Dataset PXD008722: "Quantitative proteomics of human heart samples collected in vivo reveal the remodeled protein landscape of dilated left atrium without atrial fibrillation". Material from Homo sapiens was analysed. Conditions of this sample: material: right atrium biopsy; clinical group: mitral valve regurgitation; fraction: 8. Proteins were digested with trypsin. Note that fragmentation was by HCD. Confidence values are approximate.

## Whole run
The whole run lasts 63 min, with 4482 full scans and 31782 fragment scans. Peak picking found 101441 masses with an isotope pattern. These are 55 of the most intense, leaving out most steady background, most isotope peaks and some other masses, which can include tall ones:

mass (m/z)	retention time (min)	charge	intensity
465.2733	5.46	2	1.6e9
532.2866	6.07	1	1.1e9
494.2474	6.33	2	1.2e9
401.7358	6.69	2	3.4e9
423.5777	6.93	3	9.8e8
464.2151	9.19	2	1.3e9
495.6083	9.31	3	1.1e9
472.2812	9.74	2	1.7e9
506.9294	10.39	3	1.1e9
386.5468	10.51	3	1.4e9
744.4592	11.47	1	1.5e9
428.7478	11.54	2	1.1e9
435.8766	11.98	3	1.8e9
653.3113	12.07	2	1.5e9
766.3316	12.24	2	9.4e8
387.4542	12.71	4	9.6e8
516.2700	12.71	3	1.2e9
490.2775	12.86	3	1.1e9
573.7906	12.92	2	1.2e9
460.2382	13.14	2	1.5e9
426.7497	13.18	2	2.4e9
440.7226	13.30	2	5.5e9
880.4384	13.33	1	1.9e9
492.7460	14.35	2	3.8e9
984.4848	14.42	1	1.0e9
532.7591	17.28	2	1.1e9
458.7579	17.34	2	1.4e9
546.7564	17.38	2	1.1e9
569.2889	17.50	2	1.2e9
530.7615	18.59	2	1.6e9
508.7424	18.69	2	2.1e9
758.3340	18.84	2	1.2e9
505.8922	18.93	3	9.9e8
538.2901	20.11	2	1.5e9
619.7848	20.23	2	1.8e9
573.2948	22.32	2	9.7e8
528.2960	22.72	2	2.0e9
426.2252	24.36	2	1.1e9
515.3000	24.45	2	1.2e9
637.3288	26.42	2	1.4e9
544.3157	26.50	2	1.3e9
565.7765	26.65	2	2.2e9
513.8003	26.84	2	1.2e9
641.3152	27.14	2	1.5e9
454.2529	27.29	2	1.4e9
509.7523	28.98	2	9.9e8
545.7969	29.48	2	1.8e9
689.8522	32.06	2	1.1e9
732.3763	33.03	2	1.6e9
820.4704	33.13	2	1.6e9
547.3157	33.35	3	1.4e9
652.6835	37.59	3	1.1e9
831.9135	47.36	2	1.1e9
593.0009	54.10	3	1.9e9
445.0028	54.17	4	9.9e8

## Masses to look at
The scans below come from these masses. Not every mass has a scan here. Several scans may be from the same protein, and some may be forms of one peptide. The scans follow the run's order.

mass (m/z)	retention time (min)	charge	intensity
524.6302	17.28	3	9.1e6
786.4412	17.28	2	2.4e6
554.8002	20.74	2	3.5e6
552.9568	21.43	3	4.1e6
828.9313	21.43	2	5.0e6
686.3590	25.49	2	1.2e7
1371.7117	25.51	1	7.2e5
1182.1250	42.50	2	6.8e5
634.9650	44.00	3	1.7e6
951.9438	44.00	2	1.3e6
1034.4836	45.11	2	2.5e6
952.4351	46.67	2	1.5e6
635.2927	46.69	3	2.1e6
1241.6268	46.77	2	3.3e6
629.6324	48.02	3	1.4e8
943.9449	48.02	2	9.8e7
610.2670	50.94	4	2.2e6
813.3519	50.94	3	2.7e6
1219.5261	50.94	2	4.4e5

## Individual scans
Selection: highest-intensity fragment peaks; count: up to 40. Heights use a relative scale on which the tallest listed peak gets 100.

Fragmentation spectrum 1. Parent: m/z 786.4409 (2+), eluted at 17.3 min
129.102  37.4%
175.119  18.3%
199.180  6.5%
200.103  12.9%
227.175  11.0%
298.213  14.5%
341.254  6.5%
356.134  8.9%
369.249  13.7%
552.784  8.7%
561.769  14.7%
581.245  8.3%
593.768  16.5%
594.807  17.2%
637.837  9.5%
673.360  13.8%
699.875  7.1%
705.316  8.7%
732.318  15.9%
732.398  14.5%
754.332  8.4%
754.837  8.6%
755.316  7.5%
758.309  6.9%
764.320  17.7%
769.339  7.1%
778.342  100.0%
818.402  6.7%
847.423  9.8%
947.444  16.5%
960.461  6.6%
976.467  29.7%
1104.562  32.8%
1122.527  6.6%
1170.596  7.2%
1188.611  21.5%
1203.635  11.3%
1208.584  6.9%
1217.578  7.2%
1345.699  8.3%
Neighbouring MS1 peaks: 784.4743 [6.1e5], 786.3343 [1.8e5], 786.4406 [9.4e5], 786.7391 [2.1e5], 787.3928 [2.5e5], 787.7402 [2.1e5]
Candidate peptides:
1. LLAAVKEDAAATKDR (0.99)
Protein: Kinectin (KTN1, Q86UP2)
Peak annotations: 175.119 -> y1, 199.180 -> a2, 227.175 -> b2, 298.213 -> b3, 341.254 -> a4, 369.249 -> b4, 552.784 -> y10^2, 637.837 -> y12^2, 673.360 -> y13^2, 732.398 -> y7, 847.423 -> y8, 976.467 -> y9, 1104.562 -> y10, 1203.635 -> y11, 1345.699 -> y13

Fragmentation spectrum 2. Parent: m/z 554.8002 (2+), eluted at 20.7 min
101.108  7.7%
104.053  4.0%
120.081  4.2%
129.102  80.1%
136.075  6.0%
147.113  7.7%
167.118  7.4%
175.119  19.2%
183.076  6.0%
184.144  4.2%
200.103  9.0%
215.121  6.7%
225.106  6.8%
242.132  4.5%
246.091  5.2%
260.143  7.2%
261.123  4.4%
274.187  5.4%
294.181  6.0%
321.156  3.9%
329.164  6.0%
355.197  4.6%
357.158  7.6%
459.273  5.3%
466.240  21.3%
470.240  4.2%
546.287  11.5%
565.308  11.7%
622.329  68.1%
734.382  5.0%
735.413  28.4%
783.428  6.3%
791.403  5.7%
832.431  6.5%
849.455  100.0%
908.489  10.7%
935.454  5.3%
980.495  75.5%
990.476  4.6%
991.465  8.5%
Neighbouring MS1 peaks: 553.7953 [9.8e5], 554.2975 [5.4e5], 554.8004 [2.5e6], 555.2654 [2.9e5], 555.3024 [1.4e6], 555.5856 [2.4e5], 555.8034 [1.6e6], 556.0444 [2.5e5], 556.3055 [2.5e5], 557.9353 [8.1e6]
Candidate peptides:
1. KMNLGVGAYR (0.99)
Protein: Aspartate aminotransferase, mitochondrial (GOT2, P00505)
Peak annotations: 101.108 -> a1, 104.053 -> immonium M, 136.075 -> immonium Y, 175.119 -> y1, 242.132 -> b2-18, 246.091 -> internal-MN, 260.143 -> b2, 321.156 -> y2-17, 357.158 -> b3-17, 466.240 -> y4, 470.240 -> b4-17, 546.287 -> precursor-17^2, 565.308 -> y5, 622.329 -> y6, 735.413 -> y7, 832.431 -> y8-17, 849.455 -> y8, 980.495 -> y9

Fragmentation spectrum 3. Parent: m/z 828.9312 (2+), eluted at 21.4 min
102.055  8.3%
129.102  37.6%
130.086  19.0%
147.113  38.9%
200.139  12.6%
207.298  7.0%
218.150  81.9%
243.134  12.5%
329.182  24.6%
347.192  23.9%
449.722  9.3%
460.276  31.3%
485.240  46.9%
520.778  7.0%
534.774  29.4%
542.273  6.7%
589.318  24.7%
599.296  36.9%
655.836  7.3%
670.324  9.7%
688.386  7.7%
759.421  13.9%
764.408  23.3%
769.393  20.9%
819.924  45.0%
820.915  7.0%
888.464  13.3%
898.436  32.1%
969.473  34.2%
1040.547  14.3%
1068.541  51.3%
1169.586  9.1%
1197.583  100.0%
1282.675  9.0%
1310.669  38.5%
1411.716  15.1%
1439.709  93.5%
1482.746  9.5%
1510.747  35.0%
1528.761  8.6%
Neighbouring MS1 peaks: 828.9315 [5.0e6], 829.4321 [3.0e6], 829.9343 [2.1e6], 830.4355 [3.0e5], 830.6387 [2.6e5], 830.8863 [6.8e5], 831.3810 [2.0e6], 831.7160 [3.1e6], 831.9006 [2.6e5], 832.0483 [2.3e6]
Candidate peptides:
1. ERQQQVEAVELEAK (0.99)
Protein: Kinectin (KTN1, Q86UP2)
Peak annotations: 102.055 -> a1, 129.102 -> y1-18, 130.086 -> y1-17, 147.113 -> y1, 200.139 -> y2-18, 218.150 -> y2, 243.134 -> internal-EL, 329.182 -> y3-18, 347.192 -> y3, 449.722 -> b7^2, 460.276 -> y4, 485.240 -> b8^2, 534.774 -> b9^2, 542.273 -> b4, 589.318 -> y5, 599.296 -> b10^2, 655.836 -> b11^2, 670.324 -> b5, 688.386 -> y6, 759.421 -> y7, 764.408 -> y13^2, 769.393 -> b6, 819.924 -> precursor-18^2, 888.464 -> y8, 898.436 -> b7, 969.473 -> b8, 1040.547 -> a9, 1068.541 -> b9, 1169.586 -> a10, 1197.583 -> b10, 1282.675 -> a11, 1310.669 -> b11, 1411.716 -> a12, 1439.709 -> b12, 1482.746 -> a13, 1510.747 -> b13

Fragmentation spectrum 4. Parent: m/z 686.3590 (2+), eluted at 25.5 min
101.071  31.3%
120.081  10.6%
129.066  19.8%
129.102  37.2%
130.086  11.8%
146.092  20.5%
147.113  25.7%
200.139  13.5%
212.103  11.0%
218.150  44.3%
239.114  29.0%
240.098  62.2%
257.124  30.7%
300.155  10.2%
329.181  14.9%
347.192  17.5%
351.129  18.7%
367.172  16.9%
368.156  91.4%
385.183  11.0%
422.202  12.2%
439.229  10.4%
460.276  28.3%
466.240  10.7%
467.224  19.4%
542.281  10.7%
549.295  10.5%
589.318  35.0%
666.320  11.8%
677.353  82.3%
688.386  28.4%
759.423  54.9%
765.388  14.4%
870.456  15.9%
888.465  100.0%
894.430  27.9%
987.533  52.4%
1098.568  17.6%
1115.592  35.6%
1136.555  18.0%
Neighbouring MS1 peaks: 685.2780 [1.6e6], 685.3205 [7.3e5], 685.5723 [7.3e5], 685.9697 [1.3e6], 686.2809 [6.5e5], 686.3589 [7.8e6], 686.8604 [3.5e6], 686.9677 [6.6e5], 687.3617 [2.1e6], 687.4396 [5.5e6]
Compared with scan 3, this peptide measures about 285.14 Da lighter. The peaks in common include that scan's y1, y2, y3, y4, y5, y6, y7 and y8. Shifted by that mass: that scan's b4 to 257.124 (b2 here), b5 to 385.183 (b3 here).
Candidate peptides:
1. QQQVEAVELEAK (0.99)
Protein: Kinectin (KTN1, Q86UP2)
Peak annotations: 101.071 -> a1, 129.102 -> y1-18, 130.086 -> y1-17, 147.113 -> y1, 200.139 -> y2-18, 218.150 -> y2, 239.114 -> b2-18, 240.098 -> b2-17, 257.124 -> b2, 300.155 -> internal-VEA, 329.181 -> y3-18, 347.192 -> y3, 367.172 -> b3-18, 368.156 -> b3-17, 385.183 -> b3, 460.276 -> y4, 466.240 -> b4-18, 467.224 -> b4-17, 549.295 -> y10-18^2, 589.318 -> y5, 666.320 -> b6-18, 677.353 -> precursor-18^2, 688.386 -> y6, 759.423 -> y7, 765.388 -> b7-18, 870.456 -> y8-18, 888.465 -> y8, 894.430 -> b8-18, 987.533 -> y9, 1098.568 -> y10-17, 1115.592 -> y10, 1136.555 -> b10-18

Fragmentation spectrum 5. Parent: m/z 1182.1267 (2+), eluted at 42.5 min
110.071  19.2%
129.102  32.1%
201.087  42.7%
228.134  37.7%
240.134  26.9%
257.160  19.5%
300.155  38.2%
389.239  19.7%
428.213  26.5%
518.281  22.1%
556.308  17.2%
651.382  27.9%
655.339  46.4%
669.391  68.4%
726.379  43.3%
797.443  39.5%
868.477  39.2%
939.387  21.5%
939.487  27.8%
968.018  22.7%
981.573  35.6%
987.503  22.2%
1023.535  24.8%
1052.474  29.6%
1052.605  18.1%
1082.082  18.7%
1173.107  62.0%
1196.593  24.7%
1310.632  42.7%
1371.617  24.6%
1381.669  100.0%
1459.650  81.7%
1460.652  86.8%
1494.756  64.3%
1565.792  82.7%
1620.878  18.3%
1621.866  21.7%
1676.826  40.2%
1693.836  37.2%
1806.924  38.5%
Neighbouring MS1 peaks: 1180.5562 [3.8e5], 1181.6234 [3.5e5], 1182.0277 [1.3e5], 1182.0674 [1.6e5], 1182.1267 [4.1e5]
Candidate peptides:
1. AEVQKLQALANEQAAAAHELEK picked at isotope +1 (0.99)
Protein: Kinectin (KTN1, Q86UP2)
Peak annotations: 110.071 -> immonium H, 129.102 -> y1-18, 201.087 -> b2, 228.134 -> internal-VQ, 257.160 -> internal-QK, 300.155 -> b3, 389.239 -> y3, 428.213 -> b4, 518.281 -> y4, 556.308 -> b5, 651.382 -> b6-18, 655.339 -> y5, 669.391 -> b6, 726.379 -> y6, 797.443 -> b7, 939.487 -> y9, 968.018 -> y18^2, 981.573 -> b9, 987.503 -> b19^2, 1023.535 -> y19-17^2, 1052.605 -> b10, 1173.107 -> precursor-17^2, 1196.593 -> y11, 1310.632 -> y12, 1381.669 -> y13, 1494.756 -> y14, 1565.792 -> y15, 1676.826 -> y16-17, 1693.836 -> y16, 1806.924 -> y17

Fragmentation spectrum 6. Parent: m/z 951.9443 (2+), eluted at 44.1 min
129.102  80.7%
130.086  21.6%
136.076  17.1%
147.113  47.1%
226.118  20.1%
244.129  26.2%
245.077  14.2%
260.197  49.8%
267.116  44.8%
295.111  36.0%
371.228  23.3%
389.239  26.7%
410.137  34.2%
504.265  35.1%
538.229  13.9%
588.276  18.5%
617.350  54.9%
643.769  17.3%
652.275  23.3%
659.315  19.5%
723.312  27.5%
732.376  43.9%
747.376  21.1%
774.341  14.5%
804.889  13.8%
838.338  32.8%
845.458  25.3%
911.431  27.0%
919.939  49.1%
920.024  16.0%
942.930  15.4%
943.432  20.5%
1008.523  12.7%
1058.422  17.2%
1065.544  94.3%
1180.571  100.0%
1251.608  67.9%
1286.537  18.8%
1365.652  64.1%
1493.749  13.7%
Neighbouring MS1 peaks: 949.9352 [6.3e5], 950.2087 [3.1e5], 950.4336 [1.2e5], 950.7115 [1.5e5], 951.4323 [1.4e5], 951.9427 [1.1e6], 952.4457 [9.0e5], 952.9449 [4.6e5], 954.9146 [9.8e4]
Candidate peptides:
1. M[+15.9949]FDKNADGYIDLDELK (0.99)
Protein: Troponin C, slow skeletal and cardiac muscles (TNNC1, P63316)
Peak annotations: 129.102 -> y1-18, 130.086 -> y1-17, 136.076 -> immonium Y, 147.113 -> y1, 244.129 -> internal-DK, 245.077 -> internal-DE, 260.197 -> y2, 267.116 -> a2, 295.111 -> b2, 371.228 -> y3-18, 389.239 -> y3, 410.137 -> b3, 504.265 -> y4, 538.229 -> b4, 588.276 -> b5-64, 617.350 -> y5, 643.769 -> b11^2, 652.275 -> b5, 659.315 -> b6-64, 723.312 -> b6, 732.376 -> y6, 747.376 -> y13^2, 774.341 -> b7-64, 804.889 -> y14^2, 838.338 -> b7, 845.458 -> y7, 919.939 -> precursor-64^2, 942.930 -> precursor-18^2, 943.432 -> precursor-17^2, 1008.523 -> y8, 1058.422 -> b9, 1065.544 -> y9, 1180.571 -> y10, 1251.608 -> y11, 1286.537 -> b11, 1365.652 -> y12, 1493.749 -> y13

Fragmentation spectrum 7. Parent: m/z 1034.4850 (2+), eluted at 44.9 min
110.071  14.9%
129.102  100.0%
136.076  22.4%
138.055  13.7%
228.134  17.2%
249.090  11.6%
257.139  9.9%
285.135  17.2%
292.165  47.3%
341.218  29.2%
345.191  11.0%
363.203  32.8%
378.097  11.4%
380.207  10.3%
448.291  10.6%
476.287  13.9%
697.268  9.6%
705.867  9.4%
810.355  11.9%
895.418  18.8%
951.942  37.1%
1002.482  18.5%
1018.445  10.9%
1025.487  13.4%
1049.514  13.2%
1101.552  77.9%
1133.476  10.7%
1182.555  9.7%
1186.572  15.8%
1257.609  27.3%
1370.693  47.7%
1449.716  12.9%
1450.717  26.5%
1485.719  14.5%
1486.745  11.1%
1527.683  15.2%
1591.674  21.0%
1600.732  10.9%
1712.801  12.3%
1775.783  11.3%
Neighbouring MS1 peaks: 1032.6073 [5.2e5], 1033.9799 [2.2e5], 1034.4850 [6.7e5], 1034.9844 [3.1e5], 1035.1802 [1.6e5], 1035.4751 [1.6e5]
Candidate peptides:
1. HFIEQGIN[+0.9840]VC[+57.0215]LC[+57.0215]QSYAK (0.15)
2. HFIEQGINVC[+57.0215]LC[+57.0215]Q[+0.9840]SYAK (0.15)
3. HFIEQ[+0.9840]GINVC[+57.0215]LC[+57.0215]QSYAK (0.10)
4. something unlisted (0.60)
Protein: Aspartate aminotransferase, mitochondrial (GOT2, P00505), if the peptide is right
Peak annotations (best match): 110.071 -> immonium H, 129.102 -> y1-18, 136.076 -> immonium Y, 257.139 -> a2, 285.135 -> b2, 363.203 -> y3-18, 380.207 -> b3-18, 1025.487 -> precursor-18^2, 1600.732 -> b13

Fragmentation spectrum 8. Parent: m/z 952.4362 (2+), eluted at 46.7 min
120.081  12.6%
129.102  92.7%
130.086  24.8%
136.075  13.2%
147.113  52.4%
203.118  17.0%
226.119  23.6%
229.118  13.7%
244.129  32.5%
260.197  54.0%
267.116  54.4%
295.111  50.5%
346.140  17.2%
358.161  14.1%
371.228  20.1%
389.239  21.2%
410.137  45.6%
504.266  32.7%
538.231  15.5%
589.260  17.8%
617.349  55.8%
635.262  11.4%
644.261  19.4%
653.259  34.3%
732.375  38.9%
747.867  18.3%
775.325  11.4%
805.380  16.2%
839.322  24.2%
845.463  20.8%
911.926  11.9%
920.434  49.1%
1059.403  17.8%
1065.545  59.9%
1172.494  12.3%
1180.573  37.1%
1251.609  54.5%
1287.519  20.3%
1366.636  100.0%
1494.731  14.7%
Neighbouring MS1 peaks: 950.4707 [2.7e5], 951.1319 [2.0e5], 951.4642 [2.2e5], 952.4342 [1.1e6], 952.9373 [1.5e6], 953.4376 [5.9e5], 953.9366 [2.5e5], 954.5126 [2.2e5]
Compared with scan 6, the neutral mass is about 0.98 Da heavier. Shared peaks include that scan's y3, y4, y5, y6, y7, y9, y10 and y11. Shifted by that mass, divided by the ion's charge: that scan's b5 to 653.259, b7 to 839.322, b9 to 1059.403, b11 to 1287.519, b11^2 to 644.261.
Candidate peptides:
1. M[+15.9949]FDKN[+0.9840]ADGYIDLDELK (0.99)
Protein: Troponin C, slow skeletal and cardiac muscles (TNNC1, P63316)
Peak annotations: 120.081 -> immonium F, 129.102 -> y1-18, 130.086 -> y1-17, 136.075 -> immonium Y, 147.113 -> y1, 229.118 -> internal-ID, 244.129 -> internal-DK, 260.197 -> y2, 267.116 -> a2, 295.111 -> b2, 346.140 -> b3-64, 358.161 -> internal-LDE, 371.228 -> y3-18, 389.239 -> y3, 410.137 -> b3, 504.266 -> y4, 538.231 -> b4, 589.260 -> b5-64, 617.349 -> y5, 644.261 -> b11^2, 653.259 -> b5, 732.375 -> y6, 747.867 -> y13^2, 775.325 -> b7-64, 805.380 -> y14^2, 839.322 -> b7, 845.463 -> y7, 920.434 -> precursor-64^2, 1059.403 -> b9, 1065.545 -> y9, 1172.494 -> b10, 1180.573 -> y10, 1251.609 -> y11, 1287.519 -> b11, 1366.636 -> y12, 1494.731 -> y13

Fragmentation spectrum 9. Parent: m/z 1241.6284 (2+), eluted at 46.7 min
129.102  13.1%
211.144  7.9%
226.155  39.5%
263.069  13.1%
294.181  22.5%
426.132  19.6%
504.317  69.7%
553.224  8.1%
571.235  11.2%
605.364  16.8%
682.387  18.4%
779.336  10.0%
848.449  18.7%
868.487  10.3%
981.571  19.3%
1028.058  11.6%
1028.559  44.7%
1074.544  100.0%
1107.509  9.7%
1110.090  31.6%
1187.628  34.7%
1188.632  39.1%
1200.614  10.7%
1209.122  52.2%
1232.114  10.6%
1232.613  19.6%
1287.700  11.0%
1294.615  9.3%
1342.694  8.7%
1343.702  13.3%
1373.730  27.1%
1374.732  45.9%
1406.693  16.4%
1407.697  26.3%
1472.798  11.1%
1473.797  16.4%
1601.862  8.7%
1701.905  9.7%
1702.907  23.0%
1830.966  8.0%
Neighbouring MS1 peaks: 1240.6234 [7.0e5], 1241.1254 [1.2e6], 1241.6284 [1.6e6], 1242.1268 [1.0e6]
Candidate peptides:
1. M[+15.9949]DYPKQTQVSVLPEGGETPLFK picked at isotope +2 (0.99)
Protein: Gelsolin (GSN, P06396)
Peak annotations: 129.102 -> y1-18, 211.144 -> internal-LP, 226.155 -> internal-PK, 263.069 -> b2, 294.181 -> y2, 426.132 -> b3, 504.317 -> y4, 571.235 -> internal-PEGGET, 605.364 -> y5, 682.387 -> internal-PKQTQV, 779.336 -> b6, 848.449 -> y8, 1028.058 -> y19^2, 1028.559 -> y19^2 iso1, 1074.544 -> y10, 1107.509 -> b9, 1187.628 -> y11, 1188.632 -> y11 iso1, 1232.114 -> precursor-17^2, 1232.613 -> precursor-17^2 iso1, 1342.694 -> b12-64, 1343.702 -> b12-64 iso1, 1373.730 -> y13, 1374.732 -> y13 iso1, 1406.693 -> b12, 1407.697 -> b12 iso1, 1472.798 -> y14, 1473.797 -> y14 iso1, 1701.905 -> y16, 1702.907 -> y16 iso1

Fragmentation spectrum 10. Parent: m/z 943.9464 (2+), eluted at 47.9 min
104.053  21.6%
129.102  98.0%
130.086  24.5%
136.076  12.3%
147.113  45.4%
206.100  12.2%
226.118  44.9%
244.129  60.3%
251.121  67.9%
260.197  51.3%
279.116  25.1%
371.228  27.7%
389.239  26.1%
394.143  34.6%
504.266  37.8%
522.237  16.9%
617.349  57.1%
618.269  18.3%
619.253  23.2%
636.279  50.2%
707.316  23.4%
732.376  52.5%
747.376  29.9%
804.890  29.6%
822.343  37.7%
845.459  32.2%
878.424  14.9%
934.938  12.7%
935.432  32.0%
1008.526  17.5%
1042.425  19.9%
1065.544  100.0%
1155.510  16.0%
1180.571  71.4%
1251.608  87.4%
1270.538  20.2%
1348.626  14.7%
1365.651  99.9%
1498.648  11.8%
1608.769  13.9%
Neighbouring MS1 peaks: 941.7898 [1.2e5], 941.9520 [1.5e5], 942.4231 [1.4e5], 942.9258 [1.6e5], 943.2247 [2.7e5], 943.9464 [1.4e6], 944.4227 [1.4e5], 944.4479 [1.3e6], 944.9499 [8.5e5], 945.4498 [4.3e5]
Against scan 6, this peptide measures about 16.00 Da lighter. Recurring here: scan 6's y7, y8, y9, y10, y11, y12, y13^2 and y14^2. Shifted by that mass: scan 6's b2 to 279.116, b3 to 394.143, b4 to 522.237, b5 to 636.279, b6 to 707.316.
Candidate peptides:
1. MFDKNADGYIDLDELK (0.99)
Protein: Troponin C, slow skeletal and cardiac muscles (TNNC1, P63316)
Peak annotations: 104.053 -> immonium M, 129.102 -> y1-18, 130.086 -> y1-17, 136.076 -> immonium Y, 147.113 -> y1, 244.129 -> internal-DK, 251.121 -> a2, 260.197 -> y2, 279.116 -> b2, 371.228 -> y3-18, 389.239 -> y3, 394.143 -> b3, 504.266 -> y4, 522.237 -> b4, 617.349 -> y5, 618.269 -> b5-18, 619.253 -> b5-17, 636.279 -> b5, 707.316 -> b6, 732.376 -> y6, 747.376 -> y13^2, 804.890 -> y14^2, 822.343 -> b7, 845.459 -> y7, 878.424 -> y15^2, 934.938 -> precursor-18^2, 935.432 -> precursor-17^2, 1008.526 -> y8, 1042.425 -> b9, 1065.544 -> y9, 1155.510 -> b10, 1180.571 -> y10, 1251.608 -> y11, 1270.538 -> b11, 1348.626 -> y12-17, 1365.651 -> y12, 1498.648 -> b13, 1608.769 -> y14

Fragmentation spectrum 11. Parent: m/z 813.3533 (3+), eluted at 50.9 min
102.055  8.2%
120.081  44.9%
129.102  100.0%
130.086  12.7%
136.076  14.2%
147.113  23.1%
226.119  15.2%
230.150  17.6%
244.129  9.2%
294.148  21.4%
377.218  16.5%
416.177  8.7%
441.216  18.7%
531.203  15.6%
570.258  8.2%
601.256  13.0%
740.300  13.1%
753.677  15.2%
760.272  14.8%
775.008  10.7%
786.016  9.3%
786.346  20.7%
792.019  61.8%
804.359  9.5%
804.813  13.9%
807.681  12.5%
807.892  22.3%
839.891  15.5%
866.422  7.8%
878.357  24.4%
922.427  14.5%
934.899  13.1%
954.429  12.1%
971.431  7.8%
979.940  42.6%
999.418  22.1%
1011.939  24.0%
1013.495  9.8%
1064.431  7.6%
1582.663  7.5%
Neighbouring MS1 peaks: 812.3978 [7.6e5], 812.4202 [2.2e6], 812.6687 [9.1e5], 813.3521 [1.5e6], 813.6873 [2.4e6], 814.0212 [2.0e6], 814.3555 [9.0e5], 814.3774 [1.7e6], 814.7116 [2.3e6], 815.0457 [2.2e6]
Candidate peptides:
1. DGDKN[+0.9840]NDGRIDYDEFLEFM[+15.9949]K (0.98)
Protein: Troponin C, slow skeletal and cardiac muscles (TNNC1, P63316)
Peak annotations: 102.055 -> immonium E, 120.081 -> immonium F, 129.102 -> y1-18, 130.086 -> y1-17, 136.076 -> immonium Y, 147.113 -> y1, 230.150 -> y2-64, 244.129 -> internal-DK, 294.148 -> y2, 377.218 -> y3-64, 416.177 -> b4, 441.216 -> y3, 531.203 -> b5, 570.258 -> y4, 601.256 -> b11^2, 740.300 -> b13^2, 760.272 -> b7, 775.008 -> y19^3, 792.019 -> precursor-64^3, 807.681 -> precursor-17^3, 807.892 -> y13-64^2, 839.891 -> y13^2, 878.357 -> b15^2, 922.427 -> y15-64^2, 934.899 -> b16^2, 954.429 -> y15^2, 979.940 -> y16-64^2, 999.418 -> b17^2, 1011.939 -> y16^2, 1064.431 -> b18-17^2

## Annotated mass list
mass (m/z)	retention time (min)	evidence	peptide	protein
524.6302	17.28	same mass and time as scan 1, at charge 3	LLAAVKEDAAATKDR	KTN1
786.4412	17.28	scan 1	LLAAVKEDAAATKDR	KTN1
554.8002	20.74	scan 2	KMNLGVGAYR	GOT2
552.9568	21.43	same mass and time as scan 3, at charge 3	ERQQQVEAVELEAK	KTN1
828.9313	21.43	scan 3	ERQQQVEAVELEAK	KTN1
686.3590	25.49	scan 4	QQQVEAVELEAK	KTN1
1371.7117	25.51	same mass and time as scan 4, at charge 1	QQQVEAVELEAK	KTN1
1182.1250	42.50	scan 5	AEVQKLQALANEQAAAAHELEK picked at isotope +1	KTN1
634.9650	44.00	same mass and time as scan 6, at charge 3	M[+15.9949]FDKNADGYIDLDELK	TNNC1
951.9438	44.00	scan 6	M[+15.9949]FDKNADGYIDLDELK	TNNC1
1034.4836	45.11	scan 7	HFIEQGIN[+0.9840]VC[+57.0215]LC[+57.0215]QSYAK (only a guess)	GOT2, if the peptide is right
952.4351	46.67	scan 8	M[+15.9949]FDKN[+0.9840]ADGYIDLDELK	TNNC1
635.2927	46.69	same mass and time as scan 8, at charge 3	M[+15.9949]FDKN[+0.9840]ADGYIDLDELK	TNNC1
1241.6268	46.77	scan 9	M[+15.9949]DYPKQTQVSVLPEGGETPLFK picked at isotope +2	GSN
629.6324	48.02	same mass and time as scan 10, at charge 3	MFDKNADGYIDLDELK	TNNC1
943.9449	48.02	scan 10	MFDKNADGYIDLDELK	TNNC1
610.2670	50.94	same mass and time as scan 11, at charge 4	DGDKN[+0.9840]NDGRIDYDEFLEFM[+15.9949]K	TNNC1
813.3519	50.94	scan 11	DGDKN[+0.9840]NDGRIDYDEFLEFM[+15.9949]K	TNNC1
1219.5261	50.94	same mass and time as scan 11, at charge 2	DGDKN[+0.9840]NDGRIDYDEFLEFM[+15.9949]K	TNNC1

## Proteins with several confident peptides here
- Scans 1, 3, 4 and 5: 4 peptides of Kinectin (KTN1, Q86UP2). These scans cover residues 340-354, 649-670 and 1060-1073 of its 1357 residues.
- Scans 6, 8, 10 and 11: 2 peptides of Troponin C, slow skeletal and cardiac muscles (TNNC1, P63316). These scans cover residues 103-118 and 139-158 of its 161 residues.